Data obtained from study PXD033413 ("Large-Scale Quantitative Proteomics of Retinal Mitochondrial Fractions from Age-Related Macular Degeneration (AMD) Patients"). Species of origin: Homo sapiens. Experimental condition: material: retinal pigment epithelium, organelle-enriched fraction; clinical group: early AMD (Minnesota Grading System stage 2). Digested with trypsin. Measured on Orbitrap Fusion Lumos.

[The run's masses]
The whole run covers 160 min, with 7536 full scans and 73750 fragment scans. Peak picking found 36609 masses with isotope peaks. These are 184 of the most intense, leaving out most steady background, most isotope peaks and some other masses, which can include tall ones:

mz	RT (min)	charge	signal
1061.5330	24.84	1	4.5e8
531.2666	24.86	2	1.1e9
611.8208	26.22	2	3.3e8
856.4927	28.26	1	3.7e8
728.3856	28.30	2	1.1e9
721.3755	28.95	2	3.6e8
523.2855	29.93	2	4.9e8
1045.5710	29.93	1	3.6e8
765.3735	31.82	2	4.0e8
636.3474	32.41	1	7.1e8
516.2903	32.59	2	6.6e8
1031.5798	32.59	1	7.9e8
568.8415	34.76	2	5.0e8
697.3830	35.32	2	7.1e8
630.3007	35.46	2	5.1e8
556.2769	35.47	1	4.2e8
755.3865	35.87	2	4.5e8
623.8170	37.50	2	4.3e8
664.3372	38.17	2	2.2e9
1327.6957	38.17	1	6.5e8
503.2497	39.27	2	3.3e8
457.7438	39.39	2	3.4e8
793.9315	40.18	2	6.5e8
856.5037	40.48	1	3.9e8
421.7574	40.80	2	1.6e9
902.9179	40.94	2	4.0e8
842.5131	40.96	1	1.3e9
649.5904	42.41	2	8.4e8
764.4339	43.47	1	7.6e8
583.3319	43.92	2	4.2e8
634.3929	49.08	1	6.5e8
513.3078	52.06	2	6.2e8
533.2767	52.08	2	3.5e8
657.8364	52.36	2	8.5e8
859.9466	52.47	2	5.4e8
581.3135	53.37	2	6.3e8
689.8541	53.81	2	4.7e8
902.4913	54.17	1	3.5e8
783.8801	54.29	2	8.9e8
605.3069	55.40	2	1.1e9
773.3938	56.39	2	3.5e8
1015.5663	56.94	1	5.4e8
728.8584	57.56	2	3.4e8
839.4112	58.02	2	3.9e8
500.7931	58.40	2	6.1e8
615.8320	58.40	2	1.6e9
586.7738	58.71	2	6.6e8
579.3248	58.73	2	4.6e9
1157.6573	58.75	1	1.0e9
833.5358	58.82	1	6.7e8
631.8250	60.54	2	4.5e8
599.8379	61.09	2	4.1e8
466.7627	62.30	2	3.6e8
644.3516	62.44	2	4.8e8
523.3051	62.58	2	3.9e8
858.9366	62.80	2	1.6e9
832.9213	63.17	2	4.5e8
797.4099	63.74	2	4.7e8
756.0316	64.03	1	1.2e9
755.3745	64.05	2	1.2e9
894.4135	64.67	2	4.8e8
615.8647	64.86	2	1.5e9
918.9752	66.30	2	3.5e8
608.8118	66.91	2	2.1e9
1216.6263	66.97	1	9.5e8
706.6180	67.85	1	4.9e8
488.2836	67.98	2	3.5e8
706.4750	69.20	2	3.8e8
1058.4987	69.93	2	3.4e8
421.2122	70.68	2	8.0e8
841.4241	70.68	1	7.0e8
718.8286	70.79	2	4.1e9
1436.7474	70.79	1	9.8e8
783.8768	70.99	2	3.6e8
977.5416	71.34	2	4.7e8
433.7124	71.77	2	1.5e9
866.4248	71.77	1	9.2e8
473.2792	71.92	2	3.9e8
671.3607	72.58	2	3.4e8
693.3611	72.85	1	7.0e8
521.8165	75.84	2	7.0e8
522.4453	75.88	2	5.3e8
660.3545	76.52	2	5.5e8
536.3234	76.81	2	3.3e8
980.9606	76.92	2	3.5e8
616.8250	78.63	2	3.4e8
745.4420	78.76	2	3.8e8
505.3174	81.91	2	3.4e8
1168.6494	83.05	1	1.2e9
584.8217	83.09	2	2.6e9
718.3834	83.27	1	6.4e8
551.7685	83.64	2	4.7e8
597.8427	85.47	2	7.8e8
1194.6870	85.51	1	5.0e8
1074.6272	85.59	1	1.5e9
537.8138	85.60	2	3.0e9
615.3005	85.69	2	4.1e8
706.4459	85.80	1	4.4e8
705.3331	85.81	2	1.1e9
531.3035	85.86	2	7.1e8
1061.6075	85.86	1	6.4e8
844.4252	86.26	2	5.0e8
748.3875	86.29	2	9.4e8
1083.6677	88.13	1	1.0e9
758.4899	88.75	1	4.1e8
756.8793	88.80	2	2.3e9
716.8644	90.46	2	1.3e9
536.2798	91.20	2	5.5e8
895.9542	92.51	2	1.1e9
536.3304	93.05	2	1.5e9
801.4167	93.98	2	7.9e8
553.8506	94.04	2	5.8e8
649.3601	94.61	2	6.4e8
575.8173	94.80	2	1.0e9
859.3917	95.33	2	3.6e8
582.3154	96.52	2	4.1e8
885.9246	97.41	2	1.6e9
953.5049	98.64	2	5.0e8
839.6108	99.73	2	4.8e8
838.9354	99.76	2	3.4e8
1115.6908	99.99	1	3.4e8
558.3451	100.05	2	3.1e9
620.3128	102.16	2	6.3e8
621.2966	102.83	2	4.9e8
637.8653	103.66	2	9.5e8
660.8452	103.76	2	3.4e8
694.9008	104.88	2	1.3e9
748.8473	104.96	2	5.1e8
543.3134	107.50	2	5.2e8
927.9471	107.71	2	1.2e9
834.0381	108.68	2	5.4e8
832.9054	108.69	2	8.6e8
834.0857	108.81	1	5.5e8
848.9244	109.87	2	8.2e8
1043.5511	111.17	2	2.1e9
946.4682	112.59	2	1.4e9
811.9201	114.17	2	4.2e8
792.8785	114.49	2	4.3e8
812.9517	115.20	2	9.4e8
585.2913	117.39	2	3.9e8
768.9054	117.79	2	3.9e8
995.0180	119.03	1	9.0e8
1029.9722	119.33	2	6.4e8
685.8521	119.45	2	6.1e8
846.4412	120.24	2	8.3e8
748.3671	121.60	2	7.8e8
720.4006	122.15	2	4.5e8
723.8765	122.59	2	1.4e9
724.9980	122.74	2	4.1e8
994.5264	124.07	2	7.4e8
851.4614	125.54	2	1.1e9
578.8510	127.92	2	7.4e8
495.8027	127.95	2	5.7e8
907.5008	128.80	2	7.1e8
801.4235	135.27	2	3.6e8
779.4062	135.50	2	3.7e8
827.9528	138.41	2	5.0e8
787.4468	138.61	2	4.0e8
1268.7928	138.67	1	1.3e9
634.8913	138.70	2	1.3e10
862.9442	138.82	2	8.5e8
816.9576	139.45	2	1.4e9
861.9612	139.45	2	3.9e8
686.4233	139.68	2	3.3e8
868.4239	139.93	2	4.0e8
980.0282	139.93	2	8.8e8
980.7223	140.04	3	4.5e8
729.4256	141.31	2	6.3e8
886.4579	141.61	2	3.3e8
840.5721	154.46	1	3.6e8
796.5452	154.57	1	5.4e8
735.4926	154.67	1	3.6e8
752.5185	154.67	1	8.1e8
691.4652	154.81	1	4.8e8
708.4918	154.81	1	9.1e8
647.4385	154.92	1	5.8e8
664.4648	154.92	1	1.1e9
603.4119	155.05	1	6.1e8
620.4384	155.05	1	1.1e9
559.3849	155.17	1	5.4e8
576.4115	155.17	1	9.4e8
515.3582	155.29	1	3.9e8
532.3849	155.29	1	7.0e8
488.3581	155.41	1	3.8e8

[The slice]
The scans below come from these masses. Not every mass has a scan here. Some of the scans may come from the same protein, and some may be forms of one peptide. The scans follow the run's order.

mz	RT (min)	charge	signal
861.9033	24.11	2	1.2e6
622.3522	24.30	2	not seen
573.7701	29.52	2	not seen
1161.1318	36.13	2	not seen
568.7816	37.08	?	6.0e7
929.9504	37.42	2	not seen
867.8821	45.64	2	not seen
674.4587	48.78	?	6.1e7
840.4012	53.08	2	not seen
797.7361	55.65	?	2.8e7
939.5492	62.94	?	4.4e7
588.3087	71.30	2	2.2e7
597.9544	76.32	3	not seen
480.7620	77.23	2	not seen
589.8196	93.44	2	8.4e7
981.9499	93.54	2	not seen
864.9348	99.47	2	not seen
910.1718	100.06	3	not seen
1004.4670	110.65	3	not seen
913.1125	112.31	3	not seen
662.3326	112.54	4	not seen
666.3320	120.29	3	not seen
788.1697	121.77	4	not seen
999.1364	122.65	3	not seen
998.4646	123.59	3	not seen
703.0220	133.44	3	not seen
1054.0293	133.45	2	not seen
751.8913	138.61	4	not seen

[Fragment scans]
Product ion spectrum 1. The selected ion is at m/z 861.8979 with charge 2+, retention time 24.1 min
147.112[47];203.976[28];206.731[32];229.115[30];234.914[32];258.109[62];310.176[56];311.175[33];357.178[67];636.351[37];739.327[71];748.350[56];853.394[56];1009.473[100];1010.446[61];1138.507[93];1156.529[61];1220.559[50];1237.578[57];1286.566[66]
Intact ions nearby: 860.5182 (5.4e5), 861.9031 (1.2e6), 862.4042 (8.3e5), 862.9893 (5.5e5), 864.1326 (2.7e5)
Annotated peaks: 147.112 = y1, 229.115 = b2, 258.109 = internal QE, 310.176 = y2, 357.178 = b3, 739.327 = y6, 853.394 = precursor-NH3 2+, 1009.473 = y9, 1138.507 = y10, 1156.529 = b11, 1220.559 = y11-NH3, 1237.578 = y11
Sequence: LDQEVEGGRGDEQYK (confidence 0.99)

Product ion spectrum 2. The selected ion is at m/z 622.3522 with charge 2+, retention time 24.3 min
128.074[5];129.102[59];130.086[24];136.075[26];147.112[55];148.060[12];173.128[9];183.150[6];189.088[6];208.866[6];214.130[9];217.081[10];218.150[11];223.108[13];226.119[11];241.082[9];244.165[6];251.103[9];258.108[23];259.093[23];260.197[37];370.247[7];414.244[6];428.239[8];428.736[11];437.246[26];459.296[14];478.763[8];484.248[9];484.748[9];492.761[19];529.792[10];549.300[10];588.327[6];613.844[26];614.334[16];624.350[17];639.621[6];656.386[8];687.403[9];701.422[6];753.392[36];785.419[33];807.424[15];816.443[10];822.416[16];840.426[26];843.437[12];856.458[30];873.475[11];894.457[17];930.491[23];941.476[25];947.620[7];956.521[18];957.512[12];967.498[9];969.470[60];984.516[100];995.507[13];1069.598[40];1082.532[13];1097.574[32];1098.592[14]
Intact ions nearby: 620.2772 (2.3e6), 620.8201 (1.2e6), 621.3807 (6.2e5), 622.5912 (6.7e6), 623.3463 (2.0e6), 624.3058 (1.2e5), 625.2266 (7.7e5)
Annotated peaks: 129.102 = y1-H2O, 130.086 = y1-NH3, 147.112 = y1, 241.082 = internal EE-H2O, 259.093 = internal EE, 260.197 = y2, 370.247 = y3-H2O, 414.244 = b3, 428.736 = b7 2+, 459.296 = y4, 484.248 = b8-NH3 2+, 484.748 = b8-NH3 2+ 13C, 492.761 = b8 2+, 549.300 = b9 2+, 588.327 = y5, 613.844 = precursor-NH3 2+, 701.422 = y6, 785.419 = b6, 856.458 = b7, 941.476 = y8-H2O, 956.521 = a8, 967.498 = b8-NH3, 984.516 = b8, 1069.598 = y9-H2O, 1097.574 = b9
Sequence: RKEEIEAQIK (confidence 0.99)

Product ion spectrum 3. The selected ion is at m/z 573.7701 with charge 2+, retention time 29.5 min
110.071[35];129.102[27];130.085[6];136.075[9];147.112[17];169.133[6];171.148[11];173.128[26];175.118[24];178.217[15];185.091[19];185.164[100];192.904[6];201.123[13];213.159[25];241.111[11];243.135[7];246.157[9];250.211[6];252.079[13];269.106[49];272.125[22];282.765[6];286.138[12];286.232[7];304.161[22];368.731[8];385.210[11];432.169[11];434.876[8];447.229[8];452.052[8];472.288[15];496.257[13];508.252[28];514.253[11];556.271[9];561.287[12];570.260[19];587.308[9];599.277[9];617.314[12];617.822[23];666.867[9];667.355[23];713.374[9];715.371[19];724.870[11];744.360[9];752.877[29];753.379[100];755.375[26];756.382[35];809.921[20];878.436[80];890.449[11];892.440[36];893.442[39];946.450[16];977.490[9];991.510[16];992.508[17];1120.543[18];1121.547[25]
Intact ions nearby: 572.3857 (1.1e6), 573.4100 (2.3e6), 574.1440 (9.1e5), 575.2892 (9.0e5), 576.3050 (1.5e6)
Annotated peaks: 110.071 = H immonium, 136.075 = Y immonium, 175.118 = y1, 241.111 = a2, 269.106 = b2, 432.169 = b3, 472.288 = y4, 508.252 = y8 2+, 587.308 = y5, 715.371 = y6, 878.436 = y7
Sequence: MHYQDSLPR (confidence 0.99)

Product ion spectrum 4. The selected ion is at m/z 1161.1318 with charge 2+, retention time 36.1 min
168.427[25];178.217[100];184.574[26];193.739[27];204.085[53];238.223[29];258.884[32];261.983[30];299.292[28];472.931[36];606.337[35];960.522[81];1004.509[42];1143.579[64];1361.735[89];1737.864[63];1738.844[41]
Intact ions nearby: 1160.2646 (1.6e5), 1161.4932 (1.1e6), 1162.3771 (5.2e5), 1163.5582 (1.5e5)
Annotated peaks: 606.337 = y5, 960.522 = y8, 1361.735 = b12, 1737.864 = y15
Sequence: TLLQKPHVDITDPEKPHQPK (confidence 0.60) / other (confidence 0.40)

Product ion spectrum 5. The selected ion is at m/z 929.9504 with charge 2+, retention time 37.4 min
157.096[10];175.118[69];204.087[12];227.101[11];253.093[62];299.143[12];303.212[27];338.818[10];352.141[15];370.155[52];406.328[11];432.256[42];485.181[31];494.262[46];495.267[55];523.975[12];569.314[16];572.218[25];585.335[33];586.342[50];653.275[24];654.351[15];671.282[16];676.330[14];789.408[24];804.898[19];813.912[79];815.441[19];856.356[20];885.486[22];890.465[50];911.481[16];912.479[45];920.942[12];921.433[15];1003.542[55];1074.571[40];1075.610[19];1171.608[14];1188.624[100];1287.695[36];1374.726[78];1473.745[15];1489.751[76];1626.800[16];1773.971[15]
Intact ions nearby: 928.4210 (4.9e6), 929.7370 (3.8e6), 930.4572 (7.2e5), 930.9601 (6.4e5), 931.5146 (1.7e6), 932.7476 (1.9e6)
Annotated peaks: 175.118 = y1, 253.093 = internal HD, 303.212 = y2, 352.141 = b3-H2O, 370.155 = b3, 432.256 = y3, 485.181 = b4, 572.218 = b5, 653.275 = b6-H2O, 671.282 = b6, 676.330 = y5, 789.408 = y6, 804.898 = y14-H2O 2+, 813.912 = y14 2+, 856.356 = b8, 890.465 = y7, 920.942 = precursor-H2O 2+, 921.433 = precursor-NH3 2+, 1003.542 = y8, 1074.571 = y9, 1171.608 = y10-NH3, 1188.624 = y10, 1287.695 = y11, 1374.726 = y12, 1489.751 = y13, 1626.800 = y14
Sequence: TMHDSVNALTLEDEKR (confidence 0.99)

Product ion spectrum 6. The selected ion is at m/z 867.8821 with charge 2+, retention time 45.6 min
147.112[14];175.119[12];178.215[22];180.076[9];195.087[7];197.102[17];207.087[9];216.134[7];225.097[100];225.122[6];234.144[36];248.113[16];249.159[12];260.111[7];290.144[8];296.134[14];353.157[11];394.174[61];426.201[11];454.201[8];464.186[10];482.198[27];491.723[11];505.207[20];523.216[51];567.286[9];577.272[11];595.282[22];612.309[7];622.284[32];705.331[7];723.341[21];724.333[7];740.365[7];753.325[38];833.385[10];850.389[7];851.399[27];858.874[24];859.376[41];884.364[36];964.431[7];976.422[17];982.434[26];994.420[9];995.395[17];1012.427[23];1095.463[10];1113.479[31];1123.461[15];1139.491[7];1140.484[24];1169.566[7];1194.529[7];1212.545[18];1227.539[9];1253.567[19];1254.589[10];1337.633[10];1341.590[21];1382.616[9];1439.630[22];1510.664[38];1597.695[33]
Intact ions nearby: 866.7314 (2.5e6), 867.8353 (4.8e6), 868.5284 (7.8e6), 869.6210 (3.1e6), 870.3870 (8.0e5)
Annotated peaks: 147.112 = y1, 197.102 = a2, 207.087 = b2-H2O, 216.134 = y2-H2O, 225.097 = b2, 234.144 = y2, 296.134 = b3, 353.157 = b4, 394.174 = y3, 426.201 = b8 2+, 454.201 = a5, 464.186 = b5-H2O, 482.198 = b5, 491.723 = b9 2+, 505.207 = y4-H2O, 523.216 = y4, 567.286 = a6, 577.272 = b6-H2O, 595.282 = b6, 622.284 = y5, 705.331 = b7-H2O, 723.341 = b7, 753.325 = y6, 833.385 = b8-H2O, 851.399 = b8, 858.874 = precursor-H2O 2+, 859.376 = precursor-NH3 2+, 884.364 = y7, 964.431 = b9-H2O, 982.434 = b9, 994.420 = y8-H2O, 995.395 = y8-NH3, 1012.427 = y8, 1095.463 = b10-H2O, 1113.479 = b10, 1123.461 = y9-NH3, 1140.484 = y9, 1194.529 = b11-H2O, 1212.545 = b11, 1253.567 = y10, 1341.590 = b12, 1382.616 = y11, 1439.630 = y12, 1510.664 = y13, 1597.695 = y14
Sequence: HSAGELQQMMVEC[Carbamidomethyl]SK (confidence 0.99)

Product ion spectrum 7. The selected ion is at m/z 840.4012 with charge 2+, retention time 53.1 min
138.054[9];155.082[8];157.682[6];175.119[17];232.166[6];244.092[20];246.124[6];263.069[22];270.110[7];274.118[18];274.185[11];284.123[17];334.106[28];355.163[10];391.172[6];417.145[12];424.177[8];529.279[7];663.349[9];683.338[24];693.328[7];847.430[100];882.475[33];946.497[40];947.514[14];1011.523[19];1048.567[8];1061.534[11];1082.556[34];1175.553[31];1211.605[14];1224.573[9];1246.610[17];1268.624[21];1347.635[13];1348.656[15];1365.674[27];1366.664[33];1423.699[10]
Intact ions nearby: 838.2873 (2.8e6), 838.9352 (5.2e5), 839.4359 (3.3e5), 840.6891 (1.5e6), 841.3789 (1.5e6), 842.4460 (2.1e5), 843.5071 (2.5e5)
Annotated peaks: 175.119 = y1, 244.092 = b3, 284.123 = internal DAP, 355.163 = internal APGE, 683.338 = y14 2+, 882.475 = y9, 1011.523 = y10, 1082.556 = y11, 1211.605 = y12, 1268.624 = y13, 1348.656 = y14-NH3, 1365.674 = y14
Sequence: AGDAPGEAEAD[Dehydrated]GAGLQLR (confidence 0.35) / other (confidence 0.65)

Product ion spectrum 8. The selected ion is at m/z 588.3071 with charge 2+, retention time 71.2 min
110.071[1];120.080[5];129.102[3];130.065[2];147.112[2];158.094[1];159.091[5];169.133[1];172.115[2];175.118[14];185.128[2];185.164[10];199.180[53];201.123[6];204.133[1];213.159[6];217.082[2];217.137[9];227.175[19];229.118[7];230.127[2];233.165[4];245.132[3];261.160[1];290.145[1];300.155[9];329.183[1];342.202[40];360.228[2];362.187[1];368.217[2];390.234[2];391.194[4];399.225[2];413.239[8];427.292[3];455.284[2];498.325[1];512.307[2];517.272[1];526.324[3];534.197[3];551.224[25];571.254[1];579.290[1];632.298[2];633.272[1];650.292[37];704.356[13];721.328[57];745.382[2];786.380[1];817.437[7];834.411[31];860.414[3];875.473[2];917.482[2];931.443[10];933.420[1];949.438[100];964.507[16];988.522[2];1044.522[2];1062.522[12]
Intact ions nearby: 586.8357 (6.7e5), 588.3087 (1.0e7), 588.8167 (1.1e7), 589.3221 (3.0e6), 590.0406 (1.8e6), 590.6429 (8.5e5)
Annotated peaks: 158.094 = y1-NH3, 175.118 = y1, 185.128 = internal LA, 199.180 = a2, 201.123 = internal LD-CO, 217.082 = internal TD, 227.175 = b2, 229.118 = internal LD, 290.145 = y2, 300.155 = internal DLA, 342.202 = b3, 391.194 = y3, 399.225 = internal DLAV, 413.239 = internal LDLA, 427.292 = a4, 455.284 = b4, 498.325 = a5, 526.324 = b5, 534.197 = y4-NH3, 551.224 = y4, 650.292 = y5, 721.328 = y6, 834.411 = y7, 949.438 = y8, 1044.522 = y9-H2O, 1062.522 = y9
Sequence: LLDLAVC[Carbamidomethyl]TDR (confidence 0.99)

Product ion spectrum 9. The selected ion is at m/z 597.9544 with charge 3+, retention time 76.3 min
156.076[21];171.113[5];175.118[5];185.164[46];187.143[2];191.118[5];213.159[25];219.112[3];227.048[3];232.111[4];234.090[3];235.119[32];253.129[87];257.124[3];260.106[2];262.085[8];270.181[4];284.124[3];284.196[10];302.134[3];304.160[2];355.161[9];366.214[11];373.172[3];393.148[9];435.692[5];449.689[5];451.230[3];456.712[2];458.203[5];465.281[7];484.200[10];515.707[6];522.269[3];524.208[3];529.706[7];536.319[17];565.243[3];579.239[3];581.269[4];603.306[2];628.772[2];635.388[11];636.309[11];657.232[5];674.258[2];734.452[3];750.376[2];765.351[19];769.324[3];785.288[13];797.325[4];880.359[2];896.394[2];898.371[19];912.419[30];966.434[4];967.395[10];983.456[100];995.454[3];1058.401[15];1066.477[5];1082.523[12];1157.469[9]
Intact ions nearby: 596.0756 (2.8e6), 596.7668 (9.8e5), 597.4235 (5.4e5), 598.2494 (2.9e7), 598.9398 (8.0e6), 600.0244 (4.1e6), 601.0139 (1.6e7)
Annotated peaks: 156.076 = y1, 234.090 = a2, 235.119 = y2-H2O, 253.129 = y2, 262.085 = b2, 270.181 = internal VVA, 284.196 = internal AVL, 366.214 = y3, 393.148 = b6 2+, 449.689 = b7 2+, 465.281 = y4, 524.208 = internal EEHQ, 529.706 = b8 2+, 536.319 = y5, 579.239 = b9 2+, 628.772 = b10 2+, 635.388 = y6, 657.232 = b5, 734.452 = y7, 785.288 = b6, 880.359 = b7-H2O, 898.371 = b7, 1058.401 = b8, 1157.469 = b9
Sequence: TC[Carbamidomethyl]EEHQLC[Carbamidomethyl]VVAVLPH (confidence 0.99)

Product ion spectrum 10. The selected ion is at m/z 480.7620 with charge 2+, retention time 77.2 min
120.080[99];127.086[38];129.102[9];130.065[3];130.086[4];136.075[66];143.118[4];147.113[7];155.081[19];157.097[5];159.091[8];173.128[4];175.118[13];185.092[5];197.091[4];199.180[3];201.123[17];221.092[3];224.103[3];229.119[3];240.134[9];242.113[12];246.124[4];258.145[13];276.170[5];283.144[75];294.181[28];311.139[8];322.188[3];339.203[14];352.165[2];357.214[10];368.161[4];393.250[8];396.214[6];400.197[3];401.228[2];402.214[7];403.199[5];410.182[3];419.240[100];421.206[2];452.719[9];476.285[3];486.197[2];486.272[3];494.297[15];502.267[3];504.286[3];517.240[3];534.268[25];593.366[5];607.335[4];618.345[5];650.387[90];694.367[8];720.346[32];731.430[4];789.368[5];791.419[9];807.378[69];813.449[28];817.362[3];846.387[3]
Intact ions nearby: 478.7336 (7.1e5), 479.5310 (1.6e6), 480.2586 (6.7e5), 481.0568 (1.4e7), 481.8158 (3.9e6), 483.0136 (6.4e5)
Annotated peaks: 120.080 = F immonium, 129.102 = y1-H2O, 130.086 = y1-NH3, 136.075 = Y immonium, 147.113 = y1, 157.097 = internal GV, 173.128 = internal VT-CO, 201.123 = internal VT, 221.092 = internal YG, 240.134 = internal GVT-H2O, 258.145 = internal GVT, 276.170 = y2-H2O, 283.144 = a2, 294.181 = y2, 311.139 = b2, 357.214 = internal GVTV, 368.161 = b3, 393.250 = y3, 421.206 = internal YGVT, 476.285 = y4-H2O, 494.297 = y4, 593.366 = y5, 650.387 = y6, 813.449 = y7
Sequence: FYGVTVFK (confidence 0.99)
Probably mixed in: GPSWDPFR (2+, m/z 481.23): 155.081 = b2, 175.118 = y1, 242.113 = b3, 322.188 = y2, 419.240 = y3, 534.268 = y4, 720.346 = y5, 807.378 = y6

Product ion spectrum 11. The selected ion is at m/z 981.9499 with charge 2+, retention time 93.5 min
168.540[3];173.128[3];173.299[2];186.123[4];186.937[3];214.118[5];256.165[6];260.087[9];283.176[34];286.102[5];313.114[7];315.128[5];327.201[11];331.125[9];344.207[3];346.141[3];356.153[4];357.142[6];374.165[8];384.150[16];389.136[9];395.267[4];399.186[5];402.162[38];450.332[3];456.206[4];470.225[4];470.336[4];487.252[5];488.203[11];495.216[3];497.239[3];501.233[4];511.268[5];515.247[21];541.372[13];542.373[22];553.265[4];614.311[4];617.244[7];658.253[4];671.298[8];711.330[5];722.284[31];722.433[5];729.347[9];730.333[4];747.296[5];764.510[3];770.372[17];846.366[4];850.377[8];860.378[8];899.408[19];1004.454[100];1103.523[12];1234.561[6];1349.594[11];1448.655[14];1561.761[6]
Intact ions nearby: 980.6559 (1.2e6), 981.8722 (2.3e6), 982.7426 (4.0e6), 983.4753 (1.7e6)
Annotated peaks: 186.123 = internal GK, 256.165 = internal AAI, 260.087 = b3, 283.176 = internal PGK, 313.114 = b4-H2O, 315.128 = internal GDAA, 331.125 = b4, 346.141 = internal VDM, 374.165 = a5, 384.150 = b5-H2O, 402.162 = b5, 487.252 = a6, 488.203 = internal PMC[Carbamidomethyl]V, 497.239 = b6-H2O, 511.268 = internal PGKPM, 515.247 = b6, 614.311 = b7, 617.244 = internal PMC[Carbamidomethyl]VE, 671.298 = internal PGKPMC[Carbamidomethyl], 711.330 = b8-H2O, 722.284 = y6, 729.347 = b8, 850.377 = y7, 860.378 = b9, 1004.454 = y9, 1103.523 = y10, 1234.561 = y11, 1349.594 = y12, 1448.655 = y13, 1561.761 = y14
Sequence: SGDAAIVDMVPGKPMC[Carbamidomethyl]VES (confidence 0.99)

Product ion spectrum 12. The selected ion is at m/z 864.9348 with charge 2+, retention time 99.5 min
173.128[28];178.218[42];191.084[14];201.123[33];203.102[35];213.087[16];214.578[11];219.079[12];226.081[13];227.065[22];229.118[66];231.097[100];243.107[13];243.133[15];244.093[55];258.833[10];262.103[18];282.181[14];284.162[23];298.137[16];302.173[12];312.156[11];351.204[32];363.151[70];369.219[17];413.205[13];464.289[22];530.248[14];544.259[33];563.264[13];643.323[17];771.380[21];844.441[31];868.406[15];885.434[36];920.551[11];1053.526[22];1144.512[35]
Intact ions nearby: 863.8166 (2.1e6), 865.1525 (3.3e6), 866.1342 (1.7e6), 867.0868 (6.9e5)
Annotated peaks: no ion series assigned
Sequence: unassigned

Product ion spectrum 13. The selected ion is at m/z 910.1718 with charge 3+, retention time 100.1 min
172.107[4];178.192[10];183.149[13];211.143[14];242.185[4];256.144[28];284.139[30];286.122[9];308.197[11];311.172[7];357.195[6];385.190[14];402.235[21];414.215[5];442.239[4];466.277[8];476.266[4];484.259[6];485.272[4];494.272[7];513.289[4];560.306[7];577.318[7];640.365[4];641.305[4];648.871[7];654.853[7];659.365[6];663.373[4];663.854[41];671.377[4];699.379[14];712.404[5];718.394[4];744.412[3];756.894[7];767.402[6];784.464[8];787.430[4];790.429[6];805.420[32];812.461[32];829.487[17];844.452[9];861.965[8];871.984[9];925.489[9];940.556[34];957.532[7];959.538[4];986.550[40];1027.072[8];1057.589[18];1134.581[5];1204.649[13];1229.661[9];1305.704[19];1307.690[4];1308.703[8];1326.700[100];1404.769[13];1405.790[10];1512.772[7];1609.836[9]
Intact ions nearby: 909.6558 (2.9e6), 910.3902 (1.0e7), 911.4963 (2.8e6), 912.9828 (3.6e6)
Annotated peaks: 286.122 = internal PGM, 311.172 = internal PVN, 385.190 = internal PGMV, 414.215 = internal KPGM, 442.239 = b4, 476.266 = y4, 484.259 = internal PGMVV, 577.318 = y5, 659.365 = y6-NH3, 699.379 = b7, 712.404 = b14 2+, 784.464 = a8, 790.429 = y7, 812.461 = b8, 871.984 = b17 2+, 940.556 = b9, 986.550 = y9, 1027.072 = b20 2+, 1057.589 = y10, 1204.649 = y11, 1305.704 = y12, 1404.769 = y13, 1405.790 = b14-H2O
Sequence: GRVETGVLKPGMVVTFAPVNVTTEVK (confidence 0.99)

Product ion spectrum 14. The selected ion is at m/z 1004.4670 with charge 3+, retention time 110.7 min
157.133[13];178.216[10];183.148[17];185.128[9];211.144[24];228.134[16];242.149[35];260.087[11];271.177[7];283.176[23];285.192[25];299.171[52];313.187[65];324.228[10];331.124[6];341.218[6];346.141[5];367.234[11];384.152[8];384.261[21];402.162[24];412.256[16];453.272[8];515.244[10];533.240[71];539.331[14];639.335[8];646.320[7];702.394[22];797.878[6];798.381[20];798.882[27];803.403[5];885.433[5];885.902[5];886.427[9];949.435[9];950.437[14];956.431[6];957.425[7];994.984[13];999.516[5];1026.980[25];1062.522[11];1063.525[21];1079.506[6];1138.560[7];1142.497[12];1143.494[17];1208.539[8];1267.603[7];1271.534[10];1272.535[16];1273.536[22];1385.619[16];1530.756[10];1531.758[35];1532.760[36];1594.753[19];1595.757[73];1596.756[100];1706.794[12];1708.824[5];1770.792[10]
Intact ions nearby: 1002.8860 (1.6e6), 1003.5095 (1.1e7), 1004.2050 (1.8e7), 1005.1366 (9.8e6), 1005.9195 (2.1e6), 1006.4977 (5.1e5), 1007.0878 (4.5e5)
Compared with scan 11, the neutral mass is about 1048.49 Da heavier. The peaks in common include that scan's b3, b4, b5 and b6. Moved by the same mass: that scan's y6 to 1770.792 (y15 here).
Annotated peaks: 260.087 = b3, 331.124 = b4, 384.152 = b5-H2O, 402.162 = b5, 515.244 = b6, 539.331 = y5, 702.394 = y6, 885.902 = y15 2+, 886.427 = y8-H2O, 994.984 = y18-CH4SO 2+, 1026.980 = y18 2+, 1138.560 = y10, 1267.603 = y11, 1706.794 = y15-CH4SO, 1770.792 = y15
Sequence: SGDAAIVDMVPGKPM[Oxidation]C[Carbamidomethyl]VESFSDYPPLGR (confidence 0.90)
Probably mixed in: AIGAVPLIQGEYM[Oxidation]IPC[Carbamidomethyl]EK (2+, m/z 1003.01): 185.128 = b2, 242.149 = b3, 313.187 = b4, 412.256 = b5, 533.240 = y4, 646.320 = y5

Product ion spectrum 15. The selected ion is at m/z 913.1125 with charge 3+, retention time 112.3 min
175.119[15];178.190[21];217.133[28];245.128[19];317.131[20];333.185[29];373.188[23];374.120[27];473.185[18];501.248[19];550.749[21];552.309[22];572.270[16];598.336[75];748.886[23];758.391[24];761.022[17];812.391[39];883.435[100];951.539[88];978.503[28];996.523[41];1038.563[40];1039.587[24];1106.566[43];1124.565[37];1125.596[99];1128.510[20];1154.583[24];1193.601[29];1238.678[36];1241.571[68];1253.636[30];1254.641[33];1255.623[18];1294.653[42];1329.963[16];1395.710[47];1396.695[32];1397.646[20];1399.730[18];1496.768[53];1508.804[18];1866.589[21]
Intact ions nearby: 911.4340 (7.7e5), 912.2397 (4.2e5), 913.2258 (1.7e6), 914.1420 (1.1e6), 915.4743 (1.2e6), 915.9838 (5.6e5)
Annotated peaks: 175.119 = y1, 373.188 = internal PFQ, 374.120 = internal DEE, 501.248 = internal PFQQ, 552.309 = y4, 748.886 = y12 2+, 812.391 = y6, 883.435 = y7, 978.503 = y8-H2O, 996.523 = y8, 1106.566 = y9-H2O, 1124.565 = y9, 1128.510 = b9, 1241.571 = b10, 1399.730 = y11, 1496.768 = y12
Sequence: VDDEEKQHFIPFQQIAMETYIR (confidence 0.90)

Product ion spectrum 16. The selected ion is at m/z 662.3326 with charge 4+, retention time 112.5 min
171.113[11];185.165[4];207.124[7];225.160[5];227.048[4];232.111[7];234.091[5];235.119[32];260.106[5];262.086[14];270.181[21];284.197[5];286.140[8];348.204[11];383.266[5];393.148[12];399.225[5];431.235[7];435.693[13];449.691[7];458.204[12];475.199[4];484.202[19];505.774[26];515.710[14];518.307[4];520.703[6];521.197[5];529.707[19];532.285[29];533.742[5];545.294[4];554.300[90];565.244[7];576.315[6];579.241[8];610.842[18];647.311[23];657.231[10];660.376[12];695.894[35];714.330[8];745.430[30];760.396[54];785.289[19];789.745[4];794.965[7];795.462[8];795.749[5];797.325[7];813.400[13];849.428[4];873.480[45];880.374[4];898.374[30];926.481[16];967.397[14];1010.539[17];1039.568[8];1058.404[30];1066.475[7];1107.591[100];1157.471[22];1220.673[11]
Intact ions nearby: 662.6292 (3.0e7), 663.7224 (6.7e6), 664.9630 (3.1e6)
Against scan 9, this peptide measures about 854.46 Da heavier. The peaks in common include that scan's b6, b6 2+, b7, b7 2+, b8, b8 2+, b9 and b9 2+. Shifted by that mass: scan 9's y1 to 1010.539 (y10 here), y2 to 1107.591 (y11 here), y3 to 1220.673 (y12 here).
Annotated peaks: 171.113 = internal VA, 207.124 = internal PH-CO, 232.111 = internal C[Carbamidomethyl]V-CO, 234.091 = a2, 235.119 = internal PH, 260.106 = internal C[Carbamidomethyl]V, 262.086 = b2, 270.181 = internal VVA, 284.197 = internal AVL, 348.204 = internal LPH, 383.266 = internal VAVL, 393.148 = b6 2+, 431.235 = y5, 449.691 = b7 2+, 505.774 = y10 2+, 520.703 = b8-H2O 2+, 521.197 = b8-NH3 2+, 529.707 = b8 2+, 532.285 = y6, 545.294 = y11-H2O 2+, 554.300 = y11 2+, 576.315 = internal PHILD, 579.241 = b9 2+, 610.842 = y12 2+, 647.311 = y7, 657.231 = b5, 660.376 = y13 2+, 695.894 = y14 2+, 745.430 = y15 2+, 760.396 = y8, 785.289 = b6, 794.965 = y16 2+, 795.462 = y16 2+ 13C, 795.749 = y22 3+, 873.480 = y9, 898.374 = b7, 1010.539 = y10, 1058.404 = b8, 1107.591 = y11, 1157.471 = b9, 1220.673 = y12
Sequence: TC[Carbamidomethyl]EEHQLC[Carbamidomethyl]VVAVLPHILDTGAAGR (confidence 0.99)

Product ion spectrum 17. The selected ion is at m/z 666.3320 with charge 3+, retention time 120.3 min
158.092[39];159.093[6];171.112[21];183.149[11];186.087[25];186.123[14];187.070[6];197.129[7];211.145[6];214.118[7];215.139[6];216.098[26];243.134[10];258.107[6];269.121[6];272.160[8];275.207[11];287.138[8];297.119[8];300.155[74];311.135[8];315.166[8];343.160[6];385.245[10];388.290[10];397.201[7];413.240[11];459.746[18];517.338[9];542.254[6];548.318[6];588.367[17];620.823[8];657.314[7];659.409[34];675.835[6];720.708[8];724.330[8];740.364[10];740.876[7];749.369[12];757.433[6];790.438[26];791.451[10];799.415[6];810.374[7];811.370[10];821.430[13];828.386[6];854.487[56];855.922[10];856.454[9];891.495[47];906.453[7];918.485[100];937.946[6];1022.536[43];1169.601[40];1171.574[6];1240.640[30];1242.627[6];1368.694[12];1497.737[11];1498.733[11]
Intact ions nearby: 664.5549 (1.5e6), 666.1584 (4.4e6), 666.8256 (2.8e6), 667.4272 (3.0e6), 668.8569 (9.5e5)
Annotated peaks: 158.092 = a2, 159.093 = a2 13C, 186.087 = b2, 186.123 = internal NV-CO, 214.118 = internal NV, 215.139 = internal EI-CO, 216.098 = internal TN, 243.134 = internal EI, 258.107 = internal EQ, 269.121 = b3-H2O, 275.207 = y2, 287.138 = b3, 315.166 = internal TNV, 343.160 = internal NVE, 388.290 = y3, 517.338 = y4, 588.367 = y5, 620.823 = y11 2+, 659.409 = y6, 740.364 = y13-H2O 2+, 740.876 = y13-NH3 2+, 749.369 = y13 2+, 790.438 = y7, 810.374 = b8-H2O, 811.370 = b8-NH3, 828.386 = b8, 855.922 = y15 2+, 891.495 = y8, 906.453 = y16 2+, 1022.536 = y9, 1169.601 = y10, 1240.640 = y11, 1368.694 = y12, 1497.737 = y13, 1498.733 = y13 13C
Sequence: NATNVEQAFMTMAAEIKK (confidence 0.99)

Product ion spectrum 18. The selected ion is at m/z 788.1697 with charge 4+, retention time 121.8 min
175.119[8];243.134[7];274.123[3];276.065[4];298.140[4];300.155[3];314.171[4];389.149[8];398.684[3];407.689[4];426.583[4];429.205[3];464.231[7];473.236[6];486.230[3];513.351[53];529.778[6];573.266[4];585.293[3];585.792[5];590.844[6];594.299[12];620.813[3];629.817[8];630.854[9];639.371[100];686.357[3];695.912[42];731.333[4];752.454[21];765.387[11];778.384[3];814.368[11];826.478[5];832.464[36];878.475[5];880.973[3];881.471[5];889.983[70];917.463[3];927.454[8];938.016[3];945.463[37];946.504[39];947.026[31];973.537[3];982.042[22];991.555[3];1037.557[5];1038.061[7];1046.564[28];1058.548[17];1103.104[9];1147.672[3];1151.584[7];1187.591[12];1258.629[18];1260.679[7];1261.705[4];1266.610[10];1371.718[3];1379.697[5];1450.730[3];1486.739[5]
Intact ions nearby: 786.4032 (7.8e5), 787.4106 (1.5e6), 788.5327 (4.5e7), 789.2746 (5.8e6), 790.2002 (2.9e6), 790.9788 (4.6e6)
Annotated peaks: 175.119 = y1, 243.134 = internal LE, 274.123 = internal C[Carbamidomethyl]I, 276.065 = internal DC[Carbamidomethyl], 300.155 = internal ALD, 314.171 = internal LEA, 389.149 = internal LDC[Carbamidomethyl], 407.689 = b9-H2O 2+, 426.583 = y11 3+, 464.231 = b10-H2O 2+, 473.236 = b10 2+, 486.230 = b5, 513.351 = y4, 529.778 = b11 2+, 573.266 = b6, 585.293 = b12-H2O 2+, 590.844 = y10 2+, 594.299 = b12 2+, 620.813 = b13-H2O 2+, 629.817 = b13 2+, 630.854 = y11-NH3 2+, 639.371 = y11 2+, 686.357 = b14 2+, 695.912 = y12 2+, 731.333 = b8, 752.454 = y13 2+, 814.368 = b9-H2O, 826.478 = y7, 832.464 = y14 2+, 880.973 = y15-H2O 2+, 881.471 = y15-NH3 2+, 889.983 = y15 2+, 917.463 = a10, 927.454 = b10-H2O, 938.016 = y16-NH3 2+, 945.463 = b10, 973.537 = y17-NH3 2+, 982.042 = y17 2+, 1037.557 = y18-H2O 2+, 1038.061 = y18-NH3 2+, 1046.564 = y18 2+, 1058.548 = b11, 1103.104 = y19 2+, 1187.591 = b12, 1258.629 = b13, 1371.718 = b14, 1486.739 = b15
Sequence: KDGNASGTTLLEALDC[Carbamidomethyl]ILPPTRPTDKPLR (confidence 0.99)

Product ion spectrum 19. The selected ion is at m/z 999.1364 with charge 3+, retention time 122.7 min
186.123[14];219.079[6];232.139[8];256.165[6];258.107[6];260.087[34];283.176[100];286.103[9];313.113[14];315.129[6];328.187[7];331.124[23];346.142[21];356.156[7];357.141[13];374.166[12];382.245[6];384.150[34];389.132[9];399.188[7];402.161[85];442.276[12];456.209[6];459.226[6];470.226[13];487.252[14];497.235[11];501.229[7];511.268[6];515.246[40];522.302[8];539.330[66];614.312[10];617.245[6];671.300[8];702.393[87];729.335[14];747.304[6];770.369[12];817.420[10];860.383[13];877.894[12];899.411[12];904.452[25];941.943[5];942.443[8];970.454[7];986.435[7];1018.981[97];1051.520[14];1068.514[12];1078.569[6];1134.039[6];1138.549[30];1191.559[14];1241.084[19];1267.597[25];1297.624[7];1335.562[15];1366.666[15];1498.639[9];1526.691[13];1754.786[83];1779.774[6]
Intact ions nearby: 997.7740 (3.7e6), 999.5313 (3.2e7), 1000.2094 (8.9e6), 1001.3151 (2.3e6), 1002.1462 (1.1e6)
Against scan 14, the neutral mass is about 15.99 Da lighter. The peaks in common include scan 14's b3, b4, b5, b6, y5, y6, y10 and y11. Shifted by that mass, divided by the ion's charge: scan 14's y15 to 1754.786, y15 2+ to 877.894, y18 2+ to 1018.981.
Annotated peaks: 186.123 = internal GK, 232.139 = y2, 256.165 = internal AAI, 258.107 = internal DAA, 260.087 = b3, 283.176 = internal PGK, 313.113 = b4-H2O, 315.129 = internal GDAA, 328.187 = internal IVD, 331.124 = b4, 346.142 = internal VDM, 374.166 = a5, 382.245 = internal VPGK, 384.150 = b5-H2O, 389.132 = internal PMC[Carbamidomethyl], 402.161 = b5, 442.276 = y4, 459.226 = internal IVDM, 487.252 = a6, 497.235 = b6-H2O, 511.268 = internal PGKPM, 515.246 = b6, 522.302 = y5-NH3, 539.330 = y5, 614.312 = b7, 617.245 = internal PMC[Carbamidomethyl]VE, 671.300 = internal PGKPMC[Carbamidomethyl], 702.393 = y6, 729.335 = b8, 817.420 = y7, 860.383 = b9, 877.894 = y15 2+, 904.452 = y8, 941.943 = y16 2+, 942.443 = y16 2+ 13C, 970.454 = y17 2+, 1018.981 = y18 2+, 1051.520 = y9, 1068.514 = y19 2+, 1134.039 = y20 2+, 1138.549 = y10, 1241.084 = y22 2+, 1267.597 = y11, 1297.624 = y23 2+, 1366.666 = y12, 1526.691 = y13, 1754.786 = y15
Sequence: SGDAAIVDMVPGKPMC[Carbamidomethyl]VESFSDYPPLGR (confidence 0.99)

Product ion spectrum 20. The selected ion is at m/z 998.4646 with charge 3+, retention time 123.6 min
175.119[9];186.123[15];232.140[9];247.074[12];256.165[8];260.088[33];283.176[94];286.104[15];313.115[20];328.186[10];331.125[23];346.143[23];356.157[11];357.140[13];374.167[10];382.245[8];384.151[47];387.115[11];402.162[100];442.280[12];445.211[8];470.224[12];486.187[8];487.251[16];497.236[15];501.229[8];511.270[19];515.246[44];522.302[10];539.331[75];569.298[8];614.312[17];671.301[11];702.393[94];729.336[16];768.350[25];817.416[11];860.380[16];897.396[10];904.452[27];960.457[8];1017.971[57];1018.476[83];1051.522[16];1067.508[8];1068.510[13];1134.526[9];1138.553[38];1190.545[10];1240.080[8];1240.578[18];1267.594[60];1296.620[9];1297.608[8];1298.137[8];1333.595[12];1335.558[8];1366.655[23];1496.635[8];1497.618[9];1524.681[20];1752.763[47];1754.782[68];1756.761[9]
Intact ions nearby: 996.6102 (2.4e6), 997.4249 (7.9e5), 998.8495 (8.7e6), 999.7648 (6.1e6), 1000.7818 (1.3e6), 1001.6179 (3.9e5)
Annotated peaks: no ion series assigned
Sequence: unassigned

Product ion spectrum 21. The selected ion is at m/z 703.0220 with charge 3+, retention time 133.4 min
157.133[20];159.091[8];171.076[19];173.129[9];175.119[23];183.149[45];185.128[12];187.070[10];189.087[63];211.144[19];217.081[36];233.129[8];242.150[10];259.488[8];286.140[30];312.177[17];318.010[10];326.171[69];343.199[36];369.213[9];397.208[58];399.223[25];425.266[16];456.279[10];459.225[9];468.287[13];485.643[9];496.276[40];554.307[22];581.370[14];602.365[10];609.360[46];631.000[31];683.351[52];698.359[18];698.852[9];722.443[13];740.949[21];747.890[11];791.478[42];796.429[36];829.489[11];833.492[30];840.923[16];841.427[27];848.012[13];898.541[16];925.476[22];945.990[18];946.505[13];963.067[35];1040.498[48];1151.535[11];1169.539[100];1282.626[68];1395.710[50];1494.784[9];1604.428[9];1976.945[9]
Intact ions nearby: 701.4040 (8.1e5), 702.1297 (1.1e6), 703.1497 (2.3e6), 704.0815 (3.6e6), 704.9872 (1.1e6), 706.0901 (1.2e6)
Annotated peaks: 175.119 = y1, 183.149 = internal PL-CO, 187.070 = internal DA, 189.087 = a2, 211.144 = internal PL, 217.081 = b2, 286.140 = a3, 312.177 = y2, 326.171 = internal PLD, 397.208 = internal PLDA, 399.223 = internal LDAV, 425.266 = y3, 496.276 = internal PLDAV, 554.307 = y4, 609.360 = internal PLDAVL, 631.000 = y16 3+, 683.351 = y5, 698.359 = y11 2+, 747.890 = y12 2+, 796.429 = y6, 840.923 = y14 2+, 841.427 = y14 2+ 13C, 925.476 = y7, 945.990 = y16 2+, 1040.498 = y8, 1151.535 = y9-H2O, 1169.539 = y9, 1282.626 = y10, 1395.710 = y11, 1494.784 = y12
Sequence: SEPLDAVLIEDELEELHR (confidence 0.99)

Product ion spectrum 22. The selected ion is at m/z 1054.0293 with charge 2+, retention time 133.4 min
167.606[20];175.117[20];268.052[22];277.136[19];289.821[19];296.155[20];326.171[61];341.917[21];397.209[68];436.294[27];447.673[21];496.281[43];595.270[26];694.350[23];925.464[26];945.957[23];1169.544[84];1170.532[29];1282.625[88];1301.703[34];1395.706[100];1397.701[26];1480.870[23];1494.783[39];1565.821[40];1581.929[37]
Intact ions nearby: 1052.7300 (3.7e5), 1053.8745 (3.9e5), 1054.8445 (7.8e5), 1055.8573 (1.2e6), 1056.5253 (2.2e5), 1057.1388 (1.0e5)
The same neutral mass as scan 21, at another charge and at about the same time. The peaks in common include scan 21's y1, y7, y9, y10, y11 and y12.
Annotated peaks: 175.117 = y1, 326.171 = internal PLD, 397.209 = internal PLDA, 595.270 = b6-H2O, 694.350 = b7-H2O, 925.464 = y7, 1169.544 = y9, 1282.625 = y10, 1395.706 = y11, 1494.783 = y12, 1565.821 = y13
Sequence: SEPLDAVLIEDELEELHR (confidence 0.90)

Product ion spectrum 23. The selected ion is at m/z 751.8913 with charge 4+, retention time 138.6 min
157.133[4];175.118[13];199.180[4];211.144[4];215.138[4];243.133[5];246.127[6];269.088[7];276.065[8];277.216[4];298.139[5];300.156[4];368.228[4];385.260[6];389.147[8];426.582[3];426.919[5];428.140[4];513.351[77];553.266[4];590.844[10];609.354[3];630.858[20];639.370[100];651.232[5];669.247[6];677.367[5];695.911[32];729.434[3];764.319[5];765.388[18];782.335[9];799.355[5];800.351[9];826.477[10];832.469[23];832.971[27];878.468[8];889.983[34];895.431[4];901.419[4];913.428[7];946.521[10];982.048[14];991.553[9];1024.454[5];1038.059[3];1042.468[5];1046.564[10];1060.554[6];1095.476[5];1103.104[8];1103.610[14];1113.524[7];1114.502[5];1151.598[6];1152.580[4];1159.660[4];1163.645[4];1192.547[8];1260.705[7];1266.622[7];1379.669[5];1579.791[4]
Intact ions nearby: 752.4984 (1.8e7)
Compared with scan 18, the neutral mass is about 145.11 Da lighter. Recurring here: scan 18's y11 2+, y11 3+, y12 2+, y14 2+, y15 2+, y17 2+, y18 2+ and y19 2+. Shifted by that mass: scan 18's b10 to 800.351 (b9 here), b11 to 913.428 (b10 here), b12 to 1042.468 (b11 here).
Annotated peaks: 175.118 = y1, 211.144 = internal LP, 215.138 = internal TL, 243.133 = internal LE, 276.065 = internal DC[Carbamidomethyl], 300.156 = internal ALD, 368.228 = y3-NH3, 385.260 = y3, 389.147 = internal LDC[Carbamidomethyl], 426.582 = y11 3+, 426.919 = y11 3+ 13C, 428.140 = b5, 513.351 = y4, 590.844 = y10 2+, 630.858 = y11-NH3 2+, 639.370 = y11 2+, 669.247 = b8-H2O, 695.911 = y12 2+, 729.434 = y6, 782.335 = b9-H2O, 800.351 = b9, 826.477 = y7, 832.469 = y14 2+, 832.971 = y14 2+ 13C, 889.983 = y15 2+, 913.428 = b10, 946.521 = y16 2+, 982.048 = y17 2+, 1024.454 = b11-H2O, 1038.059 = y18-NH3 2+, 1042.468 = b11, 1046.564 = y18 2+, 1103.104 = y19 2+, 1103.610 = y19 2+ 13C, 1159.660 = y20 2+, 1163.645 = y10-NH3, 1260.705 = y22 2+
Sequence: DGN[Ammonia-loss]ASGTTLLEALDC[Carbamidomethyl]ILPPTRPTDKPLR (confidence 0.55) / other (confidence 0.45)

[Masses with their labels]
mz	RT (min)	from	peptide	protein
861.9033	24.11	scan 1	LDQEVEGGRGDEQYK	DOCK5
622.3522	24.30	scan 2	RKEEIEAQIK	PSMD9
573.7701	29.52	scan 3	MHYQDSLPR	CPT2
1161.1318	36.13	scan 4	TLLQKPHVDITDPEKPHQPK (uncertain)	NDUFV3, if the peptide is right
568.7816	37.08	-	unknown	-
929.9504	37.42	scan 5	TMHDSVNALTLEDEKR	VPS35L
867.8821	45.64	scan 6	HSAGELQQMMVEC[Carbamidomethyl]SK	CPT2
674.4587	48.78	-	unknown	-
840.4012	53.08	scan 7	AGDAPGEAEAD[Dehydrated]GAGLQLR (only a guess)	SLC16A8, if the peptide is right
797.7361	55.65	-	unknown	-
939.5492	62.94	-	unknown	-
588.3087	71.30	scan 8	LLDLAVC[Carbamidomethyl]TDR	SLC16A8
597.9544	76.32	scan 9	TC[Carbamidomethyl]EEHQLC[Carbamidomethyl]VVAVLPH	PDIA6
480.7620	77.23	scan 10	FYGVTVFK	P3H1
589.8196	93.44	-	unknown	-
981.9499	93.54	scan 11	SGDAAIVDMVPGKPMC[Carbamidomethyl]VES	EEF1A1 (or a close relative)
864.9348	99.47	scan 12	unknown	-
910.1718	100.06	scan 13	GRVETGVLKPGMVVTFAPVNVTTEVK	EEF1A1 (or a close relative)
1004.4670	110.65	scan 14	SGDAAIVDMVPGKPM[Oxidation]C[Carbamidomethyl]VESFSDYPPLGR	EEF1A1 (or a close relative)
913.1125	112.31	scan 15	VDDEEKQHFIPFQQIAMETYIR	DOCK5
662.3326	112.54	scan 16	TC[Carbamidomethyl]EEHQLC[Carbamidomethyl]VVAVLPHILDTGAAGR	PDIA6
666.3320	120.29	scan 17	NATNVEQAFMTMAAEIKK	RAB1B (or a close relative)
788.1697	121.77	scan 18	KDGNASGTTLLEALDC[Carbamidomethyl]ILPPTRPTDKPLR	EEF1A1 (or a close relative)
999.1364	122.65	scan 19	SGDAAIVDMVPGKPMC[Carbamidomethyl]VESFSDYPPLGR	EEF1A1 (or a close relative)
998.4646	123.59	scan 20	unknown	-
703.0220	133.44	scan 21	SEPLDAVLIEDELEELHR	SYNE2
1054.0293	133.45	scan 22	SEPLDAVLIEDELEELHR	SYNE2
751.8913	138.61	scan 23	DGN[Ammonia-loss]ASGTTLLEALDC[Carbamidomethyl]ILPPTRPTDKPLR (uncertain)	EEF1A1 (or a close relative), if the peptide is right

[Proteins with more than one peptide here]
- Scans 1 and 15: 2 peptides of Dedicator of cytokinesis protein 5 (DOCK5, Q9H7D0). These scans cover residues 337-358 and 1155-1169 of its 1870 residues.
- Scans 3 and 6: 2 peptides of Carnitine O-palmitoyltransferase 2, mitochondrial (CPT2, P23786). These scans cover residues 43-51 and 523-537 of its 658 residues.
- Scans 9 and 16: 2 peptides of Protein disulfide-isomerase A6 (PDIA6, Q15084). These scans cover residues 290-313 of its 440 residues.
- Scans 11, 13, 14, 18 and 19: 4 peptides of Elongation factor 1-alpha 1 (EEF1A1, P68104). These scans cover residues 219-247, 265-290 and 396-423 of its 462 residues. Each could also come from a close relative. Scan 23 may belong here too.